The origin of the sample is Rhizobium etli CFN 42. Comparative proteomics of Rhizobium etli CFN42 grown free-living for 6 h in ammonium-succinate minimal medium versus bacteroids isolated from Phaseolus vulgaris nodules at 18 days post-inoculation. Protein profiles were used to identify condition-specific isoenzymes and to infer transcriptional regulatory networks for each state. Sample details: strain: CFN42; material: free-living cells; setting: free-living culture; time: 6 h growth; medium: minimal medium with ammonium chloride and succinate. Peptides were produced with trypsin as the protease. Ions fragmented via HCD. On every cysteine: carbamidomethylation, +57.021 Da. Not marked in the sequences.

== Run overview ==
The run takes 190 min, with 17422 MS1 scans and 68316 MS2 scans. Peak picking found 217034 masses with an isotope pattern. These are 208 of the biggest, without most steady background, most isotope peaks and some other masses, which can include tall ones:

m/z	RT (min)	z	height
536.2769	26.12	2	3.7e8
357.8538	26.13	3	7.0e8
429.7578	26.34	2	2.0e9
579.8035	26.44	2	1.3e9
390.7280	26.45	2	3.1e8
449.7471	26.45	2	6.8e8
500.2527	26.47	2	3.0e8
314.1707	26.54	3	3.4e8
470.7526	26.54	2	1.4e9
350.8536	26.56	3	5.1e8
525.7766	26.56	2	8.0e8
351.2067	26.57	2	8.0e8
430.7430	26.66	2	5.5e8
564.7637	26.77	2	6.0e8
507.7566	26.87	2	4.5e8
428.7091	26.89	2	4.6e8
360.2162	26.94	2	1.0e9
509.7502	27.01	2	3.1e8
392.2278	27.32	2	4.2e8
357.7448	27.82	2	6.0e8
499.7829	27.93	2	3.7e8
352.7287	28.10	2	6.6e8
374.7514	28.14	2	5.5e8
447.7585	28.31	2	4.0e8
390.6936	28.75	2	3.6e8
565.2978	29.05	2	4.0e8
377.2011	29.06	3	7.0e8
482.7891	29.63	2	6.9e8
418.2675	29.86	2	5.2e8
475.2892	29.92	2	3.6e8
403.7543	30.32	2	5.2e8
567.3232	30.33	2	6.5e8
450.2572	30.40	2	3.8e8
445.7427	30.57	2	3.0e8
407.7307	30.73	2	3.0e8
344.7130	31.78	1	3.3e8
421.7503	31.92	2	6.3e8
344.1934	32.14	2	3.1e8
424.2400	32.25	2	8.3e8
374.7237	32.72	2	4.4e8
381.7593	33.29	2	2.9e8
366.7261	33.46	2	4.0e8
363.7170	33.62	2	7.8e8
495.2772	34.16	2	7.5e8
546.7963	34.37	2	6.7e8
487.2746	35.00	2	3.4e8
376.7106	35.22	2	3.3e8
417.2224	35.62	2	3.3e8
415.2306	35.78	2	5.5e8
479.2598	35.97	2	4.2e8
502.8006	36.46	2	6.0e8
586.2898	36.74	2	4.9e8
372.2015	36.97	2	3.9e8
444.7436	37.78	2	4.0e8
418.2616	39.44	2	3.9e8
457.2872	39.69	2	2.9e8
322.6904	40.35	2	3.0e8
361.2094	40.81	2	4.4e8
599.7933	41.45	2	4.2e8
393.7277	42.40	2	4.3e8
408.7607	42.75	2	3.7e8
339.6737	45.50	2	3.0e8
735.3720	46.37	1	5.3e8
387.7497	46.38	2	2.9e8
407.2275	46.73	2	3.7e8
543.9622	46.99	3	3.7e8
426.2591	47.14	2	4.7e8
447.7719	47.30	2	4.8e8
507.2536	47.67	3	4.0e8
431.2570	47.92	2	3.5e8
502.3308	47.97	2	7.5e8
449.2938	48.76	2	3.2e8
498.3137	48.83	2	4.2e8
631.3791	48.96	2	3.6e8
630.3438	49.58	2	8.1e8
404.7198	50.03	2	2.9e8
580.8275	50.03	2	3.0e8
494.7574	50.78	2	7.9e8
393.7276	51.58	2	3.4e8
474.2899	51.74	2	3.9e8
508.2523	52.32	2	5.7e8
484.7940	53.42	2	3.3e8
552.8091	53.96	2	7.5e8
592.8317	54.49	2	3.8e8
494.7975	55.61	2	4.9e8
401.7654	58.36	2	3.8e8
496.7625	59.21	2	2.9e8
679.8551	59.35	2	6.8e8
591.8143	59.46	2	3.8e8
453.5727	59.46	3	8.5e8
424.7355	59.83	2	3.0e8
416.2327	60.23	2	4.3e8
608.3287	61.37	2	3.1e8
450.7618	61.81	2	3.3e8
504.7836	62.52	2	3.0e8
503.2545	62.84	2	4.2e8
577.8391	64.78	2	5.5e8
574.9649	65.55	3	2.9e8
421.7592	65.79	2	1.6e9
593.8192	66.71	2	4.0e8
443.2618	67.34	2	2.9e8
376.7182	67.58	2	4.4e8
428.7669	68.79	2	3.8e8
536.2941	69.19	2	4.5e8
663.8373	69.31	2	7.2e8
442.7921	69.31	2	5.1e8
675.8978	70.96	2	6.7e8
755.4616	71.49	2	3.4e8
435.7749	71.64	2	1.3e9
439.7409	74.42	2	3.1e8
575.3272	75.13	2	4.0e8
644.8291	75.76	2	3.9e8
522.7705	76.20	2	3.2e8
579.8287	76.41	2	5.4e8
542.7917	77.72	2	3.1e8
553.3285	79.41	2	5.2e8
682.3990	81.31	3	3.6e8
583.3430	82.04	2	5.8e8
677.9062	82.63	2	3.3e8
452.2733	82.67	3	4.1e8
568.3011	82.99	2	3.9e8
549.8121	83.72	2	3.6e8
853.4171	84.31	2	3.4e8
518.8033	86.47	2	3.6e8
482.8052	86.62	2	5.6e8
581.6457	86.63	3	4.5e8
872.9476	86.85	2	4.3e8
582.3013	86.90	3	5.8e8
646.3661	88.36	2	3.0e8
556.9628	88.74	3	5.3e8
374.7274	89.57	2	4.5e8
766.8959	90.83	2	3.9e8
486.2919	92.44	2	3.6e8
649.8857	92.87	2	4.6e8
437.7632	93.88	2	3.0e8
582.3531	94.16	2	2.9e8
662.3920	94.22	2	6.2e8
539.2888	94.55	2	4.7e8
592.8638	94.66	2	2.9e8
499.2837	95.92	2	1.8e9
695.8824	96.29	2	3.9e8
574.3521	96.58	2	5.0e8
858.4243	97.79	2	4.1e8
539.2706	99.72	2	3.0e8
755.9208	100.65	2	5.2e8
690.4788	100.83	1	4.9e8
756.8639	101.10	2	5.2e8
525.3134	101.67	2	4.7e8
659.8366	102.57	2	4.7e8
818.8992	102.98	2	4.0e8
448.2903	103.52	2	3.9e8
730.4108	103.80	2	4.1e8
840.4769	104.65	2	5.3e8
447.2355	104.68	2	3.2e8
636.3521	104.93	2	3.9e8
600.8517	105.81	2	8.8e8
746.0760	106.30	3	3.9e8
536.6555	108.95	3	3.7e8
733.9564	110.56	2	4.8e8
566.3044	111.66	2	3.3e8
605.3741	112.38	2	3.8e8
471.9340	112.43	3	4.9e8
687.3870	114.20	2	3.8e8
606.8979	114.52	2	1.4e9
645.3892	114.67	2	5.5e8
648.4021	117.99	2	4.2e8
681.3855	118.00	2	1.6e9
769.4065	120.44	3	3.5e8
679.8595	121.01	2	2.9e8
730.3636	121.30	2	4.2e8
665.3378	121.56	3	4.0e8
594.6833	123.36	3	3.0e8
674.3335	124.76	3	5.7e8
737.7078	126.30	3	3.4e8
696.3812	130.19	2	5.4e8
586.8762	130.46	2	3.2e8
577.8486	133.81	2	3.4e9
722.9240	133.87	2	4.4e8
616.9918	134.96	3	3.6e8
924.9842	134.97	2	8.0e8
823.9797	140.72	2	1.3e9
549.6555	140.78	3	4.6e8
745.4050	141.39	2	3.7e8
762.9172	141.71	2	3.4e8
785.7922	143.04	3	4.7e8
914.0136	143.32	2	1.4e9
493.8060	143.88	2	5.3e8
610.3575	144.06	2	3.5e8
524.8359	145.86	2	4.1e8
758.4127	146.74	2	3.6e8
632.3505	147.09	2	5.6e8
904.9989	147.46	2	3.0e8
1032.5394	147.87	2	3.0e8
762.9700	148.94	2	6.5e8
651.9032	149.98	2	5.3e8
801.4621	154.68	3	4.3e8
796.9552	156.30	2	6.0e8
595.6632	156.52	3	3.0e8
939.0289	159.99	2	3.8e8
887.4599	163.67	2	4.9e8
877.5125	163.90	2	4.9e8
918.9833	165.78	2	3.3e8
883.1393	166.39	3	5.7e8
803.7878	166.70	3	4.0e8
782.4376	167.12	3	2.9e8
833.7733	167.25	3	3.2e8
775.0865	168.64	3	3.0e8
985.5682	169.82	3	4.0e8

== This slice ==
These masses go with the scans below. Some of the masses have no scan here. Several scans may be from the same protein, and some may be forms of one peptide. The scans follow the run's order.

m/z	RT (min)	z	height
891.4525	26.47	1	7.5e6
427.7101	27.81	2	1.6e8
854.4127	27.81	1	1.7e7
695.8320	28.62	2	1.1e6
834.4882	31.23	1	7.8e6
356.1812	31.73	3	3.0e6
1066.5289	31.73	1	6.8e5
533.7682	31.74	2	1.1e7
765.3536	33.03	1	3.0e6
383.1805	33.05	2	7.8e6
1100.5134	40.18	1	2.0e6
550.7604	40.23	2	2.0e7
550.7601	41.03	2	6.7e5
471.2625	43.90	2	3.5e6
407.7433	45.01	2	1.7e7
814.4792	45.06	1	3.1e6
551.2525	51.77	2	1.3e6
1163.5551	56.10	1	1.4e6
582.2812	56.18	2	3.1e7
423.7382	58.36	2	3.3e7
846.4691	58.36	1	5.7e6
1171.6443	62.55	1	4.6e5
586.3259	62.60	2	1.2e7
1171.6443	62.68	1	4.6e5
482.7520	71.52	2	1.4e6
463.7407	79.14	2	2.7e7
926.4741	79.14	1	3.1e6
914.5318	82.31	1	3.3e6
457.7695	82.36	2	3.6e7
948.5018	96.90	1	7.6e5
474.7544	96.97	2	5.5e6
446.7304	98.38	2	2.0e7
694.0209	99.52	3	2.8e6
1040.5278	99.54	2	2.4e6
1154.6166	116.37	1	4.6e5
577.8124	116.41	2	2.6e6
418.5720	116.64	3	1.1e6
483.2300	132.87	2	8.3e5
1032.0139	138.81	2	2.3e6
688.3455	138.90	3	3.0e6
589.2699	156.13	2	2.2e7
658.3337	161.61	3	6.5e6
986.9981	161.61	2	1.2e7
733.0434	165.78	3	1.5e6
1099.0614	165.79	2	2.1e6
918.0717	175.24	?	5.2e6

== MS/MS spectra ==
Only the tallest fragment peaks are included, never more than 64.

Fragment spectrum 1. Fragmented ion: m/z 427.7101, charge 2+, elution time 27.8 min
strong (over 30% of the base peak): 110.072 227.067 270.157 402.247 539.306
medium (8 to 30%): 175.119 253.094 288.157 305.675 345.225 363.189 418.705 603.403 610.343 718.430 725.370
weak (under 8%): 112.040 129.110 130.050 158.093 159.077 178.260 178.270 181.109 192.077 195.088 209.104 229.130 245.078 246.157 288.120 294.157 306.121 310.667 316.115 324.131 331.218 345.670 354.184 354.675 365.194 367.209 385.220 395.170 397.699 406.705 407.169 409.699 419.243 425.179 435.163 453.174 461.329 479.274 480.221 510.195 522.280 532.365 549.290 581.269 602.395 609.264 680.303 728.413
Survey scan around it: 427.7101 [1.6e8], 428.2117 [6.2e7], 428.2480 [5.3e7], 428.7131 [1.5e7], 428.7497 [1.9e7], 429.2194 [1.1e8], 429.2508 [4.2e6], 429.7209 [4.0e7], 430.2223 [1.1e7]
Peak annotations:
- 110.072: H immonium
- 130.050: b1+
- 158.093: y1-NH3+
- 175.119: y1+
- 181.109: internal-AH-CO
- 195.088: internal-HG
- 209.104: internal-AH
- 227.067: b2-H2O+
- 229.130: y2-NH3+
- 245.078: b2+
- 246.157: y2+
- 270.157: y5++
- 288.120: a3+
- 294.157: internal-HGV
- 305.675: y6++
- 316.115: b3+
- 324.131: internal-DAH
- 345.225: y3+
- 354.184: y7-H2O++
- 354.675: y7-NH3++
- 363.189: y7++
- 365.194: internal-AHGV
- 385.220: y4-NH3+
- 402.247: y4+
- 418.705: p-H2O++
- 425.179: a4+
- 435.163: b4-H2O+
- 453.174: b4+
- 510.195: b5+
- 522.280: y5-NH3+
- 539.306: y5+
- 581.269: a6+
- 609.264: b6+
- 610.343: y6+
- 680.303: b7+
- 725.370: y7+
Plausible peptides: {"[+42.0106]-SDAHGVAR": "very high"}

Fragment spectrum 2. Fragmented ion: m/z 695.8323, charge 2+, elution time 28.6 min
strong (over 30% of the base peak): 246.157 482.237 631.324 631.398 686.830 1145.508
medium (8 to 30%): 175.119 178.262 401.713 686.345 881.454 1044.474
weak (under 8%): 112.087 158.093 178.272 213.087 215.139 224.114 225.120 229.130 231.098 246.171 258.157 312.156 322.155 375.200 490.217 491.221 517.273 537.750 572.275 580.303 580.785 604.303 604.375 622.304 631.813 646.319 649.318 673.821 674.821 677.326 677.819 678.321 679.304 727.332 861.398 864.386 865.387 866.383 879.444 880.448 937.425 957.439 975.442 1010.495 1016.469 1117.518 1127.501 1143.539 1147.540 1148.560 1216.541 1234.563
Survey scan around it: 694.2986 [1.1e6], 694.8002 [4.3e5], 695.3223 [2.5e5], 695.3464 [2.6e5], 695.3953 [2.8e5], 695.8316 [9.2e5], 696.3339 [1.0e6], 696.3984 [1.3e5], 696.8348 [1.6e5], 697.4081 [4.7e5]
Peak annotations:
- 112.087: R-NH3 immonium
- 158.093: y1-NH3+
- 175.119: y1+
- 213.087: b2-H2O+
- 229.130: y2-NH3+
- 231.098: b2+
- 246.157: y2+
- 312.156: b3-H2O+
- 375.200: y3+
- 401.713: y7++
- 517.273: y5+
- 572.275: y11-NH3++
- 580.785: y11++
- 622.304: y12-H2O++
- 646.319: y6+
- 686.830: p-H2O++
- 727.332: b7-H2O+
- 957.439: y9-NH3+
- 1016.469: b10+
- 1044.474: y10-NH3+
- 1117.518: a11+
- 1127.501: b11-H2O+
- 1143.539: y11-NH3+
- 1145.508: b11+
- 1216.541: b12+
Plausible peptides: {"ETVSGDREAAEAR": "very high"}

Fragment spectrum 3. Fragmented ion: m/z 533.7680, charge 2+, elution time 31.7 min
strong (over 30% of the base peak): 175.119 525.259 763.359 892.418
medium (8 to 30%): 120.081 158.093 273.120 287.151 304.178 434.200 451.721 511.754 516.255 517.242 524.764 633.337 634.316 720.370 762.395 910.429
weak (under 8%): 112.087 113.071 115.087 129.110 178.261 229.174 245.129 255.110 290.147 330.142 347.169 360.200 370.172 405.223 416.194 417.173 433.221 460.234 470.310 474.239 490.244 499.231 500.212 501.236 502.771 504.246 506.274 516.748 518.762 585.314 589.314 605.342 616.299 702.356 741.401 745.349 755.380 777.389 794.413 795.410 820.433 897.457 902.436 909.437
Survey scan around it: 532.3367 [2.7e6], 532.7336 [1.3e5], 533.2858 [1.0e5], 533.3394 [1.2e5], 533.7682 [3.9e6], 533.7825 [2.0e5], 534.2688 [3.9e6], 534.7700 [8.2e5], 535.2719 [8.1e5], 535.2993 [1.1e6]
Peak annotations:
- 112.087: R-NH3 immonium
- 120.081: F immonium
- 158.093: y1-NH3+
- 175.119: y1+
- 273.120: y2-NH3+
- 287.151: b2-NH3+
- 290.147: y2+
- 304.178: b2+
- 330.142: y3-NH3+
- 347.169: y3+
- 405.223: a3+
- 416.194: b3-NH3+
- 417.173: y4-NH3+
- 433.221: b3+
- 434.200: y4+
- 451.721: y8-NH3++
- 460.234: y8++
- 516.255: b4-H2O+
- 517.242: b4-NH3+
- 524.764: p-H2O++
- 525.259: p-NH3++
- 605.342: a5+
- 633.337: b5+
- 634.316: y6+
- 702.356: b6-H2O+
- 720.370: b6+
- 745.349: y7-H2O+
- 763.359: y7+
- 777.389: b7+
- 892.418: b8+
- 902.436: y8-NH3+
Plausible peptides: {"FRETVSGDR": "very high"}

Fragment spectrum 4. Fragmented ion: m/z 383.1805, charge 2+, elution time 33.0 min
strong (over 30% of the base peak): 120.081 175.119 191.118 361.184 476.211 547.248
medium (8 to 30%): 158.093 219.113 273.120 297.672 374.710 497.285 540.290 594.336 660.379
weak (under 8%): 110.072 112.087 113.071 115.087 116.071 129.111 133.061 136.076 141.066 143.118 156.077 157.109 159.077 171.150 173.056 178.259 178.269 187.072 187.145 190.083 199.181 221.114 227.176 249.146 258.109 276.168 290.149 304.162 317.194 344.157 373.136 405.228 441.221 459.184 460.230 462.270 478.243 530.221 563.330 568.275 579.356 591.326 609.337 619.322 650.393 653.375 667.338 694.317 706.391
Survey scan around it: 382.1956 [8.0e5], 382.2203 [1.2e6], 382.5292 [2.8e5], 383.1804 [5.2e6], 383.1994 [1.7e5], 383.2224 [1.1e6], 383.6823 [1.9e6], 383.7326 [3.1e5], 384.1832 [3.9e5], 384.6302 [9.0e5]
Peak annotations:
- 112.087: R-NH3 immonium
- 120.081: F immonium
- 157.109: y1-H2O+
- 158.093: y1-NH3+
- 159.077: internal-AD-CO
- 175.119: y1+
- 187.072: internal-AD
- 191.118: a2+
- 219.113: b2+
- 258.109: internal-ADA
- 273.120: y2-NH3+
- 290.149: b3+
- 344.157: y3-NH3+
- 361.184: y3+
- 373.136: internal-ADAD
- 459.184: y4-NH3+
- 476.211: b5+
- 530.221: y5-NH3+
- 547.248: y5+
- 694.317: y6+
Plausible peptides: {"AFADADR": "very high"}

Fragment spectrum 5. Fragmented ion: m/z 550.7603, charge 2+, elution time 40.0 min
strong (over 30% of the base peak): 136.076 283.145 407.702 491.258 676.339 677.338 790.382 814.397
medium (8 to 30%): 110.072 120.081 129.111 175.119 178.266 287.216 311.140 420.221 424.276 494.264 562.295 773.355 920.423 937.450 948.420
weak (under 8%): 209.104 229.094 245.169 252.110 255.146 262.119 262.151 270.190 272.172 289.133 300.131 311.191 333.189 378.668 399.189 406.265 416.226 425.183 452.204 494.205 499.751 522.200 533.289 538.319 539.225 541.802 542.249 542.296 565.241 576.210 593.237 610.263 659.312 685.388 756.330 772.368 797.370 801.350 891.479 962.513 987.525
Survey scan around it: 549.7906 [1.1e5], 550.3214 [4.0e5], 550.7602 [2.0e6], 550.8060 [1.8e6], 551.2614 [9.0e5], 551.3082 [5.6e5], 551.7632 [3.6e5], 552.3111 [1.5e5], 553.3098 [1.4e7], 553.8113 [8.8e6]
Peak annotations:
- 120.081: F immonium
- 136.076: Y immonium
- 175.119: y1+
- 229.094: internal-NN
- 262.119: internal-FN
- 262.151: y2+
- 283.145: a2+
- 300.131: internal-NNA
- 311.140: b2+
- 333.189: y3+
- 420.221: y4+
- 425.183: b3+
- 491.258: y5+
- 522.200: b4-NH3+
- 539.225: b4+
- 542.249: p-NH3++
- 562.295: y6+
- 593.237: b5-NH3+
- 610.263: b5+
- 659.312: y7-NH3+
- 676.339: y7+
- 772.368: y8-H2O+
- 773.355: y8-NH3+
- 790.382: y8+
- 920.423: y9-NH3+
- 937.450: y9+
Plausible peptides: {"YFNNAASASR": "very high"}

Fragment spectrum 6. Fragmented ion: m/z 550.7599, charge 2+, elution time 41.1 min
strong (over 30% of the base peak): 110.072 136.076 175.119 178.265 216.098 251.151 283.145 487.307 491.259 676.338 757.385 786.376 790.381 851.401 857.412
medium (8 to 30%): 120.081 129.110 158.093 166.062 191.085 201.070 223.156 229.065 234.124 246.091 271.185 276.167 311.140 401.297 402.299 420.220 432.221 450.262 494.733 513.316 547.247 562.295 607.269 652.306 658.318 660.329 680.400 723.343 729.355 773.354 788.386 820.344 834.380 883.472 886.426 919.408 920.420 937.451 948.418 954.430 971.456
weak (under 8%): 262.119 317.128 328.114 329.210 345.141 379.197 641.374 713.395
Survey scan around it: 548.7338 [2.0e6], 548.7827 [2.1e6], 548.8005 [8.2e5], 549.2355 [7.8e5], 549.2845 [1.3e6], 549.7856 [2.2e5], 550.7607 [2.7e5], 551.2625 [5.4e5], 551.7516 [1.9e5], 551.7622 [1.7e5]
The same precursor as scan 5. Recurring here: scan 5's b2+, y1+, y4+, y5+, y6+, y7+, y8+ and y9+.
Peak annotations:
- 120.081: F immonium
- 136.076: Y immonium
- 158.093: y1-NH3+
- 175.119: y1+
- 283.145: a2+
- 311.140: b2+
- 420.220: y4+
- 491.259: y5+
- 562.295: y6+
- 676.338: y7+
- 773.354: y8-NH3+
- 790.381: y8+
- 920.420: y9-NH3+
- 937.451: y9+
Plausible peptides: {"YFNNAASASR": "very high"}

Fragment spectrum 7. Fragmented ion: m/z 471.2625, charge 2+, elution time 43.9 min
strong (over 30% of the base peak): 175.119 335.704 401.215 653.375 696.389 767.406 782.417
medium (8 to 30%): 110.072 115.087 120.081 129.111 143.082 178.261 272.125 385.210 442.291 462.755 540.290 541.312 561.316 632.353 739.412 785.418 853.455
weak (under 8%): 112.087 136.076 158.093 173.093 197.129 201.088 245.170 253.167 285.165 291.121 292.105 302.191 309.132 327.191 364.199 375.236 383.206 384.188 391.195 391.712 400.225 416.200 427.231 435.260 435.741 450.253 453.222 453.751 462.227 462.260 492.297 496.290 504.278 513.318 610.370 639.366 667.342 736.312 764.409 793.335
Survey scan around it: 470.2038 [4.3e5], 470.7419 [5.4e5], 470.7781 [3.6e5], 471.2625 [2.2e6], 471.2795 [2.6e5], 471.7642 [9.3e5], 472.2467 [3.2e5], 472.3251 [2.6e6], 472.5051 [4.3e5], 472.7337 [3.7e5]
Peak annotations: -
Plausible peptides: unassigned

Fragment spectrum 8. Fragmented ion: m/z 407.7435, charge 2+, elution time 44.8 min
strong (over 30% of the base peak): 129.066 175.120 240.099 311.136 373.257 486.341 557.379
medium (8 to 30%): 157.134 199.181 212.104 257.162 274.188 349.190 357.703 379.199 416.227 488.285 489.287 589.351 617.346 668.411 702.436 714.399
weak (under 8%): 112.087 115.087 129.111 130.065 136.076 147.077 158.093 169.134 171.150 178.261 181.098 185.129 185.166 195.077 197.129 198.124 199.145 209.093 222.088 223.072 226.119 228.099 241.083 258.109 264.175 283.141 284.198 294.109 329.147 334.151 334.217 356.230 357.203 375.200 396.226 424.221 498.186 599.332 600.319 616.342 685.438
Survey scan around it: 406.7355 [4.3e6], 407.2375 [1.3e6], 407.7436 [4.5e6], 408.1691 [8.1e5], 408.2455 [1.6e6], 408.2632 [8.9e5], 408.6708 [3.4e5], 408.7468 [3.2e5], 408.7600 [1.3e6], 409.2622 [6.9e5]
Peak annotations:
- 112.087: R-NH3 immonium
- 157.134: internal-AI-CO
- 158.093: y1-NH3+
- 171.150: internal-VV-CO
- 175.120: y1+
- 185.129: internal-AI
- 199.145: internal-VV
- 240.099: b2-H2O+
- 241.083: b2-NH3+
- 257.162: y2-NH3+
- 258.109: b2+
- 274.188: y2+
- 284.198: internal-AIV
- 311.136: b3-H2O+
- 329.147: b3+
- 356.230: y3-NH3+
- 373.257: y3+
- 424.221: b4-H2O+
- 486.341: y4+
- 557.379: y5+
- 668.411: y6-NH3+
- 685.438: y6+
Plausible peptides: {"EQAIVVR": "very high"}

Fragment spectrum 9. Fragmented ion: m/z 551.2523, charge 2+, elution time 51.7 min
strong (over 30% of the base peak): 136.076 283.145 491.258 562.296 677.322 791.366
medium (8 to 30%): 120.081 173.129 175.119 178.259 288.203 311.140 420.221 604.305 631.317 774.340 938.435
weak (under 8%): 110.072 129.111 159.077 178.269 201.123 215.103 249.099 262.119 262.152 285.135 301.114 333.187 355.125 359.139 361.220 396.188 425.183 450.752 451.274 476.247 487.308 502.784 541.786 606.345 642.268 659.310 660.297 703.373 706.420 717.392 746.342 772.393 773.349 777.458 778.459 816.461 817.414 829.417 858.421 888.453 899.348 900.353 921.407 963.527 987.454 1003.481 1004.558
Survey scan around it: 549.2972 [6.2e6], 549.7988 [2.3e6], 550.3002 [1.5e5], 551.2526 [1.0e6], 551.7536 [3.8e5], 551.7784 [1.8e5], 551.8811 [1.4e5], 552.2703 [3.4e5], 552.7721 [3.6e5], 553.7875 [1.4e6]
Against scan 5, this peptide measures about 0.98 Da heavier. Shared peaks include scan 5's b2+, b3+, y1+, y2+, y3+, y4+, y5+ and y6+. Shifted by that mass: that scan's y7+ to 677.322, y8+ to 791.366, y9+ to 938.435.
Peak annotations:
- 120.081: F immonium
- 136.076: Y immonium
- 159.077: internal-AS
- 175.119: y1+
- 262.119: internal-FN
- 262.152: y2+
- 283.145: a2+
- 301.114: internal-NN[+0.9840]A
- 311.140: b2+
- 333.187: y3+
- 396.188: y8++
- 420.221: y4+
- 425.183: b3+
- 491.258: y5+
- 562.296: y6+
- 659.310: y7-H2O+
- 660.297: y7-NH3+
- 677.322: y7+
- 773.349: y8-H2O+
- 774.340: y8-NH3+
- 791.366: y8+
- 921.407: y9-NH3+
- 938.435: y9+
Plausible peptides: {"YFNN[+0.9840]AASASR": "very high"}

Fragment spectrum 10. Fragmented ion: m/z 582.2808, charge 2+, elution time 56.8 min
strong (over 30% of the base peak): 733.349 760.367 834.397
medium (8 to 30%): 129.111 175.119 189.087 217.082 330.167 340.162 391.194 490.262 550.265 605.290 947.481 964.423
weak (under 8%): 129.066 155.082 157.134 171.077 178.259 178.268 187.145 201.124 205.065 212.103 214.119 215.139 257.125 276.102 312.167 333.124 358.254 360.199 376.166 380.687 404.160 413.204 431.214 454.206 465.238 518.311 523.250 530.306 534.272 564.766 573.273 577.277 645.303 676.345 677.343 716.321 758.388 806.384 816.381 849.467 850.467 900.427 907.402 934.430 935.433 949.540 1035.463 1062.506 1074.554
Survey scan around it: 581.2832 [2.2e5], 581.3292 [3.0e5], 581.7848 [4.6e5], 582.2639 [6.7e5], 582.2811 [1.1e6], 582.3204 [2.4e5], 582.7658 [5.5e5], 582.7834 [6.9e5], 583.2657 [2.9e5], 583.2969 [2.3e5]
Peak annotations:
- 175.119: y1+
- 187.145: internal-LT-CO
- 189.087: a2+
- 215.139: internal-LT
- 217.082: b2+
- 330.167: b3+
- 391.194: y3+
- 413.204: b4-H2O+
- 431.214: b4+
- 465.238: y8-H2O++
- 490.262: y4+
- 523.250: y9-NH3++
- 573.273: p-H2O++
- 605.290: y5+
- 716.321: y6-NH3+
- 733.349: y6+
- 816.381: y7-H2O+
- 834.397: y7+
- 947.481: y8+
- 1062.506: y9+
Plausible peptides: {"TDLTQDVSER": "very high"}
Apparently also in the isolation window: GAAGM[+15.9949]PEMLDR [z=2] - b2+ 129.066, b4+ 257.125, b5+ 404.160, y4+ 534.272, y6+ 760.367, y7+ 907.402, y8+ 964.423, y9+ 1035.463

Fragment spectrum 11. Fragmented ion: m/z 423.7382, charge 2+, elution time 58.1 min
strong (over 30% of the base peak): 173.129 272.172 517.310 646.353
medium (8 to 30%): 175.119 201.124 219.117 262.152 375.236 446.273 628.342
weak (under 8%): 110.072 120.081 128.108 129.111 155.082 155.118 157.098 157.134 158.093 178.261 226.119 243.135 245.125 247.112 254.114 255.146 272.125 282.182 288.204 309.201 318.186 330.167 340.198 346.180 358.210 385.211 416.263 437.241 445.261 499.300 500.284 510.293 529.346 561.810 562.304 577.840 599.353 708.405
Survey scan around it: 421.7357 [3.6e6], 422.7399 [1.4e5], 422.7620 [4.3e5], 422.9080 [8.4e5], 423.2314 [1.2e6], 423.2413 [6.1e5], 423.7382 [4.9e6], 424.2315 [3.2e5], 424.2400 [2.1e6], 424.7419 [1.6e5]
Peak annotations:
- 158.093: y1-NH3+
- 173.129: a2+
- 175.119: y1+
- 201.124: b2+
- 243.135: internal-IE
- 245.125: y2-NH3+
- 254.114: internal-EAA-H2O
- 262.152: y2+
- 272.125: internal-EAA
- 330.167: b3+
- 358.210: y3-NH3+
- 375.236: y3+
- 385.211: internal-IEAA
- 446.273: y4+
- 499.300: y5-H2O+
- 500.284: y5-NH3+
- 517.310: y5+
- 628.342: y6-H2O+
- 646.353: y6+
Plausible peptides: {"SIEAALSR": "very high"}

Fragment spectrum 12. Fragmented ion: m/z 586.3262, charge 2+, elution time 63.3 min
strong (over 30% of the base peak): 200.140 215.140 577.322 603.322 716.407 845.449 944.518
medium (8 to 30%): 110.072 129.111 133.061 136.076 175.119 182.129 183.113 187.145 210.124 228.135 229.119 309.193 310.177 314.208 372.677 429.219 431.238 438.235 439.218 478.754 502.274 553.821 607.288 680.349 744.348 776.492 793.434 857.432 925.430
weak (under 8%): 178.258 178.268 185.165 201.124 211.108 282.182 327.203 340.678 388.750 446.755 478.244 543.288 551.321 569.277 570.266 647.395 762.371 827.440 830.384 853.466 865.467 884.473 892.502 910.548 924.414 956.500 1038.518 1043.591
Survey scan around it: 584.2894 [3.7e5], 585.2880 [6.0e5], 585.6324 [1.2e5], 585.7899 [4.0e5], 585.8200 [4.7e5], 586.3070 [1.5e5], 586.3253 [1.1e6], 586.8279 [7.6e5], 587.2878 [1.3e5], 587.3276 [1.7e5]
Peak annotations:
- 175.119: y1+
- 200.140: a2+
- 201.124: internal-VE-CO
- 210.124: b2-H2O+
- 211.108: b2-NH3+
- 228.135: b2+
- 229.119: internal-VE
- 309.193: b3-H2O+
- 310.177: b3-NH3+
- 327.203: b3+
- 431.238: y4+
- 438.235: b4-H2O+
- 439.218: b4-NH3+
- 502.274: y5+
- 551.321: b5-H2O+
- 577.322: p-H2O++
- 603.322: y6+
- 716.407: y7+
- 827.440: y8-H2O+
- 845.449: y8+
- 944.518: y9+
- 1043.591: y10+
Plausible peptides: {"QVVELTAGAQR": "very high"}
Apparently also in the isolation window: TLVIHEVM[+15.9949]GR [z=2] - b2+ 215.140, b3+ 314.208, y4+ 478.244, y5+ 607.288, y6+ 744.348, y7+ 857.432, y8+ 956.500

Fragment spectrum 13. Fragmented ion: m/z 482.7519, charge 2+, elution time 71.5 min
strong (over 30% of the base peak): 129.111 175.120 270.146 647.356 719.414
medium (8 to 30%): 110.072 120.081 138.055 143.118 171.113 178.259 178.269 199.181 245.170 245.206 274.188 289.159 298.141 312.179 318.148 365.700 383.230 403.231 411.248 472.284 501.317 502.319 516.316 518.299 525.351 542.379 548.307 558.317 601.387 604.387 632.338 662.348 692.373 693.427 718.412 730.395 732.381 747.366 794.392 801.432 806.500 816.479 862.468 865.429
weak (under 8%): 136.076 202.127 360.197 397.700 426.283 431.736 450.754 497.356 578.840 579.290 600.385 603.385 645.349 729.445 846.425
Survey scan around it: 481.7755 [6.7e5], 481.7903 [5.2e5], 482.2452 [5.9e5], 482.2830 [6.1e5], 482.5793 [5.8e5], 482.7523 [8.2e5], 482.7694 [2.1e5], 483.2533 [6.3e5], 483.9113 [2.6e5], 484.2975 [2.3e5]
Peak annotations:
- 143.118: a2+
- 171.113: b2+
- 175.120: y1+
- 274.188: y2+
- 318.148: b3+
- 365.700: y6-CH4SO++
- 397.700: y6++
- 403.231: y3+
- 450.754: p-CH4SO++
- 516.316: y4+
- 647.356: y5+
- 730.395: y6-CH4SO+
- 794.392: y6+
- 801.432: y7-CH4SO+
- 865.429: y7+
Plausible peptides: {"VAM[+15.9949]MLEVR": "very high"}

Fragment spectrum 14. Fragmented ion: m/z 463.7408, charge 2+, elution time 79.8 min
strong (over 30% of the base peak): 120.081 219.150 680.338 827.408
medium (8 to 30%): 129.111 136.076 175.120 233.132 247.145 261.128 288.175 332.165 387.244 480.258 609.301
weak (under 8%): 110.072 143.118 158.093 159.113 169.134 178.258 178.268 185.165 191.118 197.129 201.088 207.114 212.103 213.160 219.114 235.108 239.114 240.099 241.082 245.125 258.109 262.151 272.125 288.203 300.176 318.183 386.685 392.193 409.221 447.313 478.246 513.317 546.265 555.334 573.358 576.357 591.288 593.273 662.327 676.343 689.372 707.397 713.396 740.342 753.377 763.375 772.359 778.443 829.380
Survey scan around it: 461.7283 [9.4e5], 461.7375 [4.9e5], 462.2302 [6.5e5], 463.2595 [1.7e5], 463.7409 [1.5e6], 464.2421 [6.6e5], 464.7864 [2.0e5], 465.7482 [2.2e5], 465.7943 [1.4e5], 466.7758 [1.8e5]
Peak annotations:
- 120.081: F immonium
- 158.093: y1-NH3+
- 175.120: y1+
- 191.118: internal-FA-CO
- 201.088: internal-AE
- 207.114: internal-FS-CO
- 219.114: internal-FA
- 219.150: a2+
- 235.108: internal-FS
- 245.125: y2-NH3+
- 247.145: b2+
- 262.151: y2+
- 272.125: internal-AEA
- 318.183: b3+
- 392.193: y3-NH3+
- 409.221: y3+
- 480.258: y4+
- 591.288: y5-H2O+
- 609.301: y5+
- 662.327: y6-H2O+
- 680.338: y6+
- 827.408: y7+
Plausible peptides: {"VFAEAFSR": "very high"}

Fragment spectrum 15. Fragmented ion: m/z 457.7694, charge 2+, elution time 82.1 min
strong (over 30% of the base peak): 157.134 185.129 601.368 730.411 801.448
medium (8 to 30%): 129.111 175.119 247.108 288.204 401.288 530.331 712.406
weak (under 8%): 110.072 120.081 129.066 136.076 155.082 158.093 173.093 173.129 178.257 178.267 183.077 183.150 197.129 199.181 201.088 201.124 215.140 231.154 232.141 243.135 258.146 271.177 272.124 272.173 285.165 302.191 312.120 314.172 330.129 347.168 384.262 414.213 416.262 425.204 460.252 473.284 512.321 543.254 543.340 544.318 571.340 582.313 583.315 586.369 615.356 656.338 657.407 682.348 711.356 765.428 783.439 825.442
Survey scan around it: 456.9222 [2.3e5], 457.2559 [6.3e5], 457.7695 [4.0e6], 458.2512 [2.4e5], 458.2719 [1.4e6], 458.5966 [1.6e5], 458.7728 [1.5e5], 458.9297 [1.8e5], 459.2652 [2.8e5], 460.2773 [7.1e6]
Peak annotations:
- 157.134: a2+
- 158.093: y1-NH3+
- 173.093: internal-AE-CO
- 175.119: y1+
- 183.077: internal-AE-H2O
- 185.129: b2+
- 201.088: internal-AE
- 215.140: internal-EL-CO
- 243.135: internal-EL
- 271.177: y2-NH3+
- 272.124: internal-AEA
- 288.204: y2+
- 312.120: internal-EAE-H2O
- 314.172: b3+
- 330.129: internal-EAE
- 384.262: y3-NH3+
- 401.288: y3+
- 512.321: y4-H2O+
- 530.331: y4+
- 601.368: y5+
- 712.406: y6-H2O+
- 730.411: y6+
- 783.439: y7-H2O+
- 801.448: y7+
Plausible peptides: {"LAEAELLR": "very high"}

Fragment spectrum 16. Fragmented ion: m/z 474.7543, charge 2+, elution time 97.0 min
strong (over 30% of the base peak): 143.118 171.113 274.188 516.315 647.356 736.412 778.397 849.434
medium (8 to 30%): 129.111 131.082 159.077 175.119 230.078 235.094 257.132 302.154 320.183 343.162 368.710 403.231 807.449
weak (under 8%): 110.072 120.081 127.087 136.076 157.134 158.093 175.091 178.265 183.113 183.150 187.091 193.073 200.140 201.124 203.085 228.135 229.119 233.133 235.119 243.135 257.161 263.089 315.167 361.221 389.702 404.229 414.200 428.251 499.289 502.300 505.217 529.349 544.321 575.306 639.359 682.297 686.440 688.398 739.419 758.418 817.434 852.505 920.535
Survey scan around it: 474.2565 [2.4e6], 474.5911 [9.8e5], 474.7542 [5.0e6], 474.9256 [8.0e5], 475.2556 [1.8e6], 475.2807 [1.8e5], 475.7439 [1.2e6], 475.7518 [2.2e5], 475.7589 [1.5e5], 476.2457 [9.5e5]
Compared with scan 13, this peptide measures about 16.00 Da lighter. The peaks in common include scan 13's b2+, y1+, y2+, y3+, y4+ and y5+. Shifted by that mass, divided by the ion's charge: that scan's b3+ to 302.154, y6+ to 778.397, y6++ to 389.702, y7+ to 849.434.
Peak annotations:
- 143.118: a2+
- 158.093: y1-NH3+
- 171.113: b2+
- 175.091: internal-AM-CO
- 175.119: y1+
- 201.124: internal-EV-CO
- 203.085: internal-AM
- 229.119: internal-EV
- 235.094: internal-MM-CO
- 243.135: internal-LE
- 257.161: y2-NH3+
- 263.089: internal-MM
- 274.188: y2+
- 302.154: b3+
- 389.702: y6++
- 403.231: y3+
- 499.289: y4-NH3+
- 505.217: internal-MMLE
- 516.315: y4+
- 647.356: y5+
- 778.397: y6+
- 849.434: y7+
Plausible peptides: {"VAMMLEVR": "very high"}

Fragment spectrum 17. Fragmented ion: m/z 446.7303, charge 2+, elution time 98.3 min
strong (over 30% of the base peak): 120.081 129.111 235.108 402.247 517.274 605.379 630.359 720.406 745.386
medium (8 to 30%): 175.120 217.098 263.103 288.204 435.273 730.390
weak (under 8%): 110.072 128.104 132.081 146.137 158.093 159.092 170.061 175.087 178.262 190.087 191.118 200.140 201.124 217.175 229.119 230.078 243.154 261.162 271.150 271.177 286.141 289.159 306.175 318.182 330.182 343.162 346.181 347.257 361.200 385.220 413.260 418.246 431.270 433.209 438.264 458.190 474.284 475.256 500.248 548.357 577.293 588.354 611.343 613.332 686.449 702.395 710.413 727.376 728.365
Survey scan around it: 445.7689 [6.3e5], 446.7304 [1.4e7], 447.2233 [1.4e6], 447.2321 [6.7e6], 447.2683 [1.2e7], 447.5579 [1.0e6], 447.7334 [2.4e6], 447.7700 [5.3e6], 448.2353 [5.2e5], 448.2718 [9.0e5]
Peak annotations:
- 120.081: F immonium
- 158.093: y1-NH3+
- 175.120: y1+
- 201.124: internal-DL-CO
- 229.119: internal-DL
- 230.078: internal-DN
- 235.108: a2+
- 263.103: b2+
- 271.177: y2-NH3+
- 288.204: y2+
- 343.162: internal-LDN
- 385.220: y3-NH3+
- 402.247: y3+
- 458.190: internal-DLDN
- 500.248: y4-NH3+
- 517.274: y4+
- 613.332: y5-NH3+
- 630.359: y5+
- 727.376: y6-H2O+
- 728.365: y6-NH3+
- 745.386: y6+
Plausible peptides: {"FDLDNIR": "very high"}

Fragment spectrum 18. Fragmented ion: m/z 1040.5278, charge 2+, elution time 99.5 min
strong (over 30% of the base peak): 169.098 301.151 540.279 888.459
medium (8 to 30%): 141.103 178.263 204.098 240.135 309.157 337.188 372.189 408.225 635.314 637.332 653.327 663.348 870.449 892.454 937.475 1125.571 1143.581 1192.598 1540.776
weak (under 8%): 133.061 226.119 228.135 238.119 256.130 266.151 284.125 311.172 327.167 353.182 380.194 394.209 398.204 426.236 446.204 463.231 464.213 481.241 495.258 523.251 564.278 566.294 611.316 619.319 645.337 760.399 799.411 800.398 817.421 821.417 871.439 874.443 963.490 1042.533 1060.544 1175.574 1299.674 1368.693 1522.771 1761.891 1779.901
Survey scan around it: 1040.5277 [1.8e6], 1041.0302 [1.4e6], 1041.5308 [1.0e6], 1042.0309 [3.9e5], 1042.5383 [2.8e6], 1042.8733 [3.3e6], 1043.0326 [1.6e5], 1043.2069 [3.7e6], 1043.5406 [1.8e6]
Peak annotations:
- 133.061: y1+
- 141.103: internal-PA-CO
- 169.098: internal-PA
- 204.098: y2+
- 226.119: b2+
- 238.119: internal-PAS-H2O
- 240.135: internal-PAA
- 256.130: internal-PAS
- 266.151: internal-PPA
- 284.125: y3-NH3+
- 301.151: y3+
- 311.172: internal-PAAA
- 327.167: internal-APGT
- 337.188: internal-PPAA
- 353.182: internal-PPAS
- 372.189: y4+
- 394.209: b4+
- 398.204: internal-PGATA
- 408.225: internal-PPAAA
- 463.231: b5-H2O+
- 464.213: b5-NH3+
- 481.241: b5+
- 495.258: internal-PGATAP
- 523.251: y6-NH3+
- 540.279: y6+
- 611.316: y7+
- 799.411: b9-H2O+
- 800.398: b9-NH3+
- 817.421: b9+
- 870.449: b10-H2O+
- 871.439: b10-NH3+
- 888.459: b10+
- 937.475: y11+
- 1042.533: b12+
- 1125.571: b13-H2O+
- 1143.581: b13+
- 1175.574: y14-NH3+
- 1192.598: y14+
- 1368.693: b16+
- 1522.771: b18-H2O+
- 1540.776: b18+
- 1761.891: b21-H2O+
- 1779.901: b21+
Plausible peptides: {"QPPASPPAAAPGTPGATAPAAPAN": "very high"}

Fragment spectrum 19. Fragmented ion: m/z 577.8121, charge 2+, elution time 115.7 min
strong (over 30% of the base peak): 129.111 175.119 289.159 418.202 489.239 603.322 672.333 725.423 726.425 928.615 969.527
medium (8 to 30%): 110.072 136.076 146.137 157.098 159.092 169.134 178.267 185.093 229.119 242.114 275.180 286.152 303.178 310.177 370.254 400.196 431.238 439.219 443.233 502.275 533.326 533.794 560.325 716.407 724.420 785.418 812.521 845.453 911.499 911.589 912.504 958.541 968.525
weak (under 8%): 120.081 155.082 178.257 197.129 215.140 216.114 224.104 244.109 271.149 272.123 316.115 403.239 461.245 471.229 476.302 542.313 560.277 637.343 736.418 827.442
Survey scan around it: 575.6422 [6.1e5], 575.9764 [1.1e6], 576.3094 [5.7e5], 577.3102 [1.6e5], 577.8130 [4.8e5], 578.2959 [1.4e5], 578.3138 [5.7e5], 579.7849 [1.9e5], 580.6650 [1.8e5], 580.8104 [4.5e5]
Compared with scan 12, the neutral mass is about 17.03 Da lighter. Recurring here: scan 12's y1+, y4+, y5+, y6+, y7+ and y8+. Shifted by that mass: that scan's b3+ to 310.177.
Peak annotations:
- 175.119: y1+
- 286.152: y2-NH3+
- 303.178: y2+
- 310.177: b3+
- 431.238: y4+
- 439.219: b4+
- 502.275: y5+
- 603.322: y6+
- 716.407: y7+
- 827.442: y8-H2O+
- 845.453: y8+
Plausible peptides: {"[-17.0265]-QVVELTAGAQR": "very high"}

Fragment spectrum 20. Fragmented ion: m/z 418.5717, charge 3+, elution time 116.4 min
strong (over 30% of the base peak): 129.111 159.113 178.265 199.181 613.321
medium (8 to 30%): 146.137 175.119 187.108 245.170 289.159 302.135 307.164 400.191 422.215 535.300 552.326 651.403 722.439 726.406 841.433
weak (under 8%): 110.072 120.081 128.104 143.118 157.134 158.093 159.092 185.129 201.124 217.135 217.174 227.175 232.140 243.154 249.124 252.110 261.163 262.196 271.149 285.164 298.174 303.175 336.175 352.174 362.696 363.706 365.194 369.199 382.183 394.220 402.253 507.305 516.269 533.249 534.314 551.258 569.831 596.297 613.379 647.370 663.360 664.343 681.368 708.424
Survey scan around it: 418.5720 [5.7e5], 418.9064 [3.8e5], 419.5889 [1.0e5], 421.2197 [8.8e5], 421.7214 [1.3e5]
Peak annotations:
- 110.072: H immonium
- 120.081: F immonium
- 158.093: y1-NH3+
- 175.119: y1+
- 199.181: a2+
- 227.175: b2+
- 232.140: y2+
- 302.135: internal-SVD
- 307.164: y5++
- 352.174: y3-NH3+
- 363.706: y6++
- 369.199: y3+
- 516.269: y4+
- 596.297: y5-NH3+
- 613.321: y5+
- 726.406: y6+
- 841.433: y7+
Plausible peptides: {"LISVDLPFHGR": "very high"}

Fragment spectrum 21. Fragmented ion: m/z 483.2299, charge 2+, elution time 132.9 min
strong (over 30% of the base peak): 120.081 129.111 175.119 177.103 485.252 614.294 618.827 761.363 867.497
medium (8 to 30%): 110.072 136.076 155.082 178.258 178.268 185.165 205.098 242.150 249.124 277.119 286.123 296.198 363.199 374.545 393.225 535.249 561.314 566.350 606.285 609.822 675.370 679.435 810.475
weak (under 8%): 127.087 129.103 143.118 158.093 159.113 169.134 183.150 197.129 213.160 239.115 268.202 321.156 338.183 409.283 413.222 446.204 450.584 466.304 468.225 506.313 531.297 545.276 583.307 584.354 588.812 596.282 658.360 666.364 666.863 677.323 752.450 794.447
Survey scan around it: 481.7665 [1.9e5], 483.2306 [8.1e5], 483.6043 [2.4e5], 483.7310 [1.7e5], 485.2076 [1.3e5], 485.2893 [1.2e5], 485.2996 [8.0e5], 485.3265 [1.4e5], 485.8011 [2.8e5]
Peak annotations:
- 120.081: F immonium
- 136.076: Y immonium
- 158.093: y1-NH3+
- 175.119: y1+
- 177.103: a2+
- 205.098: b2+
- 249.124: internal-FE-CO
- 277.119: internal-FE
- 321.156: y2-NH3+
- 338.183: y2+
- 446.204: y6-NH3++
- 468.225: y3-NH3+
- 485.252: y3+
- 596.282: y4-H2O+
- 614.294: y4+
- 761.363: y5+
Plausible peptides: {"GFFEFYR": "very high"}

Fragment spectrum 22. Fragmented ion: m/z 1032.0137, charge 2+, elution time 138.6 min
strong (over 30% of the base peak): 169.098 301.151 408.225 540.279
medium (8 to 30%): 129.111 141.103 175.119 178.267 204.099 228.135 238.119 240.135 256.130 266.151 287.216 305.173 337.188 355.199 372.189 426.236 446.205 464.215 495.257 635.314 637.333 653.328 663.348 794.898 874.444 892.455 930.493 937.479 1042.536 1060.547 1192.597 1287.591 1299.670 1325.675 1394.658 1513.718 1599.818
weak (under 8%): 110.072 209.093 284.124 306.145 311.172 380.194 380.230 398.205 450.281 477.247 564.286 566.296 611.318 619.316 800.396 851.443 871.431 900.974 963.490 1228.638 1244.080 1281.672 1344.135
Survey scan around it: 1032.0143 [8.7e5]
Relative to scan 18, this peptide measures about 17.03 Da lighter. Recurring here: that scan's y2+, y3+, y4+, y6+, y7+, y11+ and y14+. Shifted by that mass: scan 18's b2+ to 209.093, b5+ to 464.215, b9+ to 800.396, b10+ to 871.431.
Peak annotations:
- 204.099: y2+
- 209.093: b2+
- 238.119: internal-PAS-H2O
- 240.135: internal-PAA
- 256.130: internal-PAS
- 266.151: internal-PPA
- 284.124: y3-NH3+
- 301.151: y3+
- 306.145: b3+
- 311.172: internal-PAAA
- 337.188: internal-PPAA
- 372.189: y4+
- 398.205: internal-PGATA
- 408.225: internal-PPAAA
- 446.205: b5-H2O+
- 464.215: b5+
- 495.257: internal-PGATAP
- 540.279: y6+
- 611.318: y7+
- 800.396: b9+
- 871.431: b10+
- 937.479: y11+
- 1192.597: y14+
- 1599.818: y19+
Plausible peptides: {"[-17.0265]-QPPASPPAAAPGTPGATAPAAPAN": "high"}

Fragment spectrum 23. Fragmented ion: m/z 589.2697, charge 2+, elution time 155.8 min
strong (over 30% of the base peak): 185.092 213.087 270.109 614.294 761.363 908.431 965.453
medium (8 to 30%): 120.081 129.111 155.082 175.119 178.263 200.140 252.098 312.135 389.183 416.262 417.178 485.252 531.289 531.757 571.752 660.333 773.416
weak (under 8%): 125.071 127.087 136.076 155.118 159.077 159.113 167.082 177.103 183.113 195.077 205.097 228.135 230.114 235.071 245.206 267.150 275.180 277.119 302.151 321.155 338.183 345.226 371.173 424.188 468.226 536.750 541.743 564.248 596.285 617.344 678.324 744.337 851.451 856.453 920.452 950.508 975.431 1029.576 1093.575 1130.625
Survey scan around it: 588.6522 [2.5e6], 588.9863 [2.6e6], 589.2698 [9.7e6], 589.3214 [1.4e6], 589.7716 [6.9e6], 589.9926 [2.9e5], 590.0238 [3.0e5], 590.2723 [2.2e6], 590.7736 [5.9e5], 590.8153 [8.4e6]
Relative to scan 21, this peptide measures about 212.08 Da heavier. Recurring here: that scan's y1+, y2+, y3+, y4+ and y5+. Moved by the same mass: that scan's b2+ to 417.178 (b4+ here).
Peak annotations:
- 120.081: F immonium
- 127.087: internal-PG-CO
- 136.076: Y immonium
- 155.082: internal-PG
- 175.119: y1+
- 177.103: internal-GF-CO
- 185.092: a2+
- 195.077: b2-H2O+
- 205.097: internal-GF
- 213.087: b2+
- 252.098: b3-H2O+
- 270.109: b3+
- 277.119: internal-FE
- 302.151: internal-PGF
- 321.155: y2-NH3+
- 338.183: y2+
- 389.183: a4+
- 417.178: b4+
- 424.188: internal-FFE
- 468.226: y3-NH3+
- 485.252: y3+
- 531.757: y8++
- 564.248: b5+
- 596.285: y4-H2O+
- 614.294: y4+
- 744.337: y5-NH3+
- 761.363: y5+
- 908.431: y6+
- 965.453: y7+
Plausible peptides: {"DPGFFEFYR": "very high"}

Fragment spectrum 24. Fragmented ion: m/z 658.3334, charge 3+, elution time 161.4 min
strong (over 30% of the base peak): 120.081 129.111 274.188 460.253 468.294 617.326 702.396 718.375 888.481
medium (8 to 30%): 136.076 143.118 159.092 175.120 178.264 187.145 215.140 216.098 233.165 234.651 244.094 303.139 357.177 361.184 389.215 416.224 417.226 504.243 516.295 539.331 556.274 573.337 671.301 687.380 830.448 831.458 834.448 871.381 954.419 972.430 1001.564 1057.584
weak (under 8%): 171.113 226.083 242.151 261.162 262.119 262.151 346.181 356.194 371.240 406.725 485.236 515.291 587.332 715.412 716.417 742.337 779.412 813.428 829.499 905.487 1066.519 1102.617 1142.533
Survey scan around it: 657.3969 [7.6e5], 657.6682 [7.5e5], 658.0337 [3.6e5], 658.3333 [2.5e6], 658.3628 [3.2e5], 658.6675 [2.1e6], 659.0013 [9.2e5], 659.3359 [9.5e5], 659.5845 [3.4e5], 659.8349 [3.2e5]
Peak annotations:
- 143.118: internal-LG-CO
- 171.113: internal-LG
- 175.120: y1+
- 187.145: internal-TL-CO
- 215.140: internal-TL
- 216.098: a2+
- 226.083: b2-H2O+
- 242.151: internal-LQ
- 244.094: b2+
- 274.188: y2+
- 357.177: b3+
- 389.215: y3+
- 485.236: b4+
- 504.243: y4+
- 556.274: b5+
- 617.326: y5+
- 671.301: b6+
- 718.375: y6+
- 742.337: b7+
- 831.458: y7+
- 871.381: b8+
- 888.481: y8+
- 954.419: b9-H2O+
- 972.430: b9+
- 1001.564: y9+
- 1102.617: y10+
- 1142.533: b11+
Plausible peptides: {"NELQADAETLGITLDDVR": "very high"}

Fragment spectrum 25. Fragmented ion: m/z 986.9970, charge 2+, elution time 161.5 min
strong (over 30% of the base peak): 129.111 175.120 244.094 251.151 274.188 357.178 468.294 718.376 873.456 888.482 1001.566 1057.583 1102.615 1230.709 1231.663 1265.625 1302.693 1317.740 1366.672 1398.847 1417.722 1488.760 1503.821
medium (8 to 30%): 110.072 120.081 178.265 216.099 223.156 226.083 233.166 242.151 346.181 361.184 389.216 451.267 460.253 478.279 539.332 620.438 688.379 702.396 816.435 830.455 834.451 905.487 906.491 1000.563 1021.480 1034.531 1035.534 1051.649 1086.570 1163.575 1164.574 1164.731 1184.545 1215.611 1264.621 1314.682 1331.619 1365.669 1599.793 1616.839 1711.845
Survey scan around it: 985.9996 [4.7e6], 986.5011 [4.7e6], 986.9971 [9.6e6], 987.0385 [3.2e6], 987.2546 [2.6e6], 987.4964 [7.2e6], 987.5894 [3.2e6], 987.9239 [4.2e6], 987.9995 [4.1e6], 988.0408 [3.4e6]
The same neutral mass as scan 24, at another charge and at about the same time. Shared peaks include that scan's b3+, y1+, y2+, y3+, y6+, y8+, y9+ and y10+.
Peak annotations:
- 175.120: y1+
- 216.099: a2+
- 226.083: b2-H2O+
- 244.094: b2+
- 274.188: y2+
- 357.178: b3+
- 389.216: y3+
- 718.376: y6+
- 888.482: y8+
- 1001.566: y9+
- 1102.615: y10+
- 1231.663: y11+
- 1302.693: y12+
- 1417.722: y13+
- 1488.760: y14+
- 1599.793: y15-NH3+
Plausible peptides: {"NELQADAETLGITLDDVR": "very high"}

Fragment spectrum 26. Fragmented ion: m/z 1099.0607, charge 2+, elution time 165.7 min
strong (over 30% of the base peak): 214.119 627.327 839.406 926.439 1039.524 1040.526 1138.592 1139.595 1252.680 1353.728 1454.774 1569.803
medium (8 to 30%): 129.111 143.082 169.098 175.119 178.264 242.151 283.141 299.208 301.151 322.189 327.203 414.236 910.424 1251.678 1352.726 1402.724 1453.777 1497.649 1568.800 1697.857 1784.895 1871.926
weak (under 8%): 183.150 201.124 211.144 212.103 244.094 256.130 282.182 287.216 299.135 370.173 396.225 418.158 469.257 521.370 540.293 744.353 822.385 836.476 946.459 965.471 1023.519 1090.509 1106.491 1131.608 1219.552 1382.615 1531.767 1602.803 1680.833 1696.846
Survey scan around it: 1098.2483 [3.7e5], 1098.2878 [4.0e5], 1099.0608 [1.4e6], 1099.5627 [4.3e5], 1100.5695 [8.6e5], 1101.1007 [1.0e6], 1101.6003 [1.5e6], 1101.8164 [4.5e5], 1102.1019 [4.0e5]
Peak annotations:
- 143.082: b2+
- 175.119: y1+
- 201.124: internal-LS
- 214.119: b3+
- 244.094: internal-QD
- 299.208: a4+
- 322.189: y2+
- 327.203: b4+
- 396.225: b5-H2O+
- 414.236: b5+
- 418.158: internal-SSQD
- 469.257: y3+
- 540.293: y4+
- 627.327: y5+
- 744.353: b8+
- 822.385: y7-NH3+
- 839.406: y7+
- 926.439: y8+
- 946.459: b10+
- 1039.524: y9+
- 1040.526: y9+ isotope
- 1138.592: y10+
- 1251.678: y11+
- 1352.726: y12+
- 1453.777: y13+
- 1568.800: y14+
- 1696.846: y15+
Plausible peptides: {"AAALSSQDTTLVLSPDSAFFR": "very high"}

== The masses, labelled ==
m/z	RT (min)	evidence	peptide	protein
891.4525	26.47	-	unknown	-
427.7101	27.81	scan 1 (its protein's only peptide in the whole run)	[+42.0106]-SDAHGVAR	RHE_CH03546 (or a close relative) (rests on one peptide)
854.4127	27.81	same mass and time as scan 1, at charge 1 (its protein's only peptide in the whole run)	[+42.0106]-SDAHGVAR	RHE_CH03546 (or a close relative) (rests on one peptide)
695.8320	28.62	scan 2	ETVSGDREAAEAR	hflC
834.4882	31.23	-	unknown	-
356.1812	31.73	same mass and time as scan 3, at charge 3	FRETVSGDR	hflC
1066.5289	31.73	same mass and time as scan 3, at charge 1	FRETVSGDR	hflC
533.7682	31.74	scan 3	FRETVSGDR	hflC
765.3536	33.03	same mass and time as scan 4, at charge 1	AFADADR	hflC
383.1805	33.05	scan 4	AFADADR	hflC
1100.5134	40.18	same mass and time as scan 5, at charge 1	YFNNAASASR	hflC
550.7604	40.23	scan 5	YFNNAASASR	hflC
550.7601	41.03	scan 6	YFNNAASASR	hflC
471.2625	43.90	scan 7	unknown	-
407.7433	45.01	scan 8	EQAIVVR	hflC
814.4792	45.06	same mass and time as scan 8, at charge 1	EQAIVVR	hflC
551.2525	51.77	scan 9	YFNN[+0.9840]AASASR	hflC
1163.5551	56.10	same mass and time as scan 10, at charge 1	TDLTQDVSER	hflC
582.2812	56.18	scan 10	TDLTQDVSER	hflC
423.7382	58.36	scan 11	SIEAALSR	hflC
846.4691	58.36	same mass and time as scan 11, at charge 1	SIEAALSR	hflC
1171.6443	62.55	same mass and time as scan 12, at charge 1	QVVELTAGAQR	hflC
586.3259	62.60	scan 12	QVVELTAGAQR	hflC
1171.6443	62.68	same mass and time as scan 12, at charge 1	QVVELTAGAQR	hflC
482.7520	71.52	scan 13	VAM[+15.9949]MLEVR	hflC
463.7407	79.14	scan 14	VFAEAFSR	hflC
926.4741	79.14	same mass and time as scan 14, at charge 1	VFAEAFSR	hflC
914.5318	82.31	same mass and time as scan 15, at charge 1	LAEAELLR	hflC
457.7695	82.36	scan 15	LAEAELLR	hflC
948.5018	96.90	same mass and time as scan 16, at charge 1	VAMMLEVR	hflC
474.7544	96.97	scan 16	VAMMLEVR	hflC
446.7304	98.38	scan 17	FDLDNIR	hflC
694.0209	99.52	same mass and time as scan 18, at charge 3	QPPASPPAAAPGTPGATAPAAPAN	hflC
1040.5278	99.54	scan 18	QPPASPPAAAPGTPGATAPAAPAN	hflC
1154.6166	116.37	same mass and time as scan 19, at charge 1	[-17.0265]-QVVELTAGAQR	hflC
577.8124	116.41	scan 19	[-17.0265]-QVVELTAGAQR	hflC
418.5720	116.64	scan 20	LISVDLPFHGR	Hydrolase protein (Q8KL30)
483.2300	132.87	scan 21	GFFEFYR	hflC
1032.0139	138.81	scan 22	[-17.0265]-QPPASPPAAAPGTPGATAPAAPAN	hflC
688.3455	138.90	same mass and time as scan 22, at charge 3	[-17.0265]-QPPASPPAAAPGTPGATAPAAPAN	hflC
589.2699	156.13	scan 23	DPGFFEFYR	hflC
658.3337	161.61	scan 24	NELQADAETLGITLDDVR	hflC
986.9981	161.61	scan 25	NELQADAETLGITLDDVR	hflC
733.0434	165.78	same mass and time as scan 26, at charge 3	AAALSSQDTTLVLSPDSAFFR	hflC
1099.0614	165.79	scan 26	AAALSSQDTTLVLSPDSAFFR	hflC
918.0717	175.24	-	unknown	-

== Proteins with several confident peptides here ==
- Scans 2, 3, 4, 5, 6, 8, 9, 10, 11, 12, 13, 14, 15, 16, 17, 18, 19, 21, 22, 23, 24, 25 and 26: 17 peptides of Protein HflC (hflC, Q2K6H1). These scans cover residues 30-36, 56-62, 73-79, 104-118, 135-142, 145-170, 174-183, 193-200, 217-227, 243-259 and 265-319 of its 319 residues.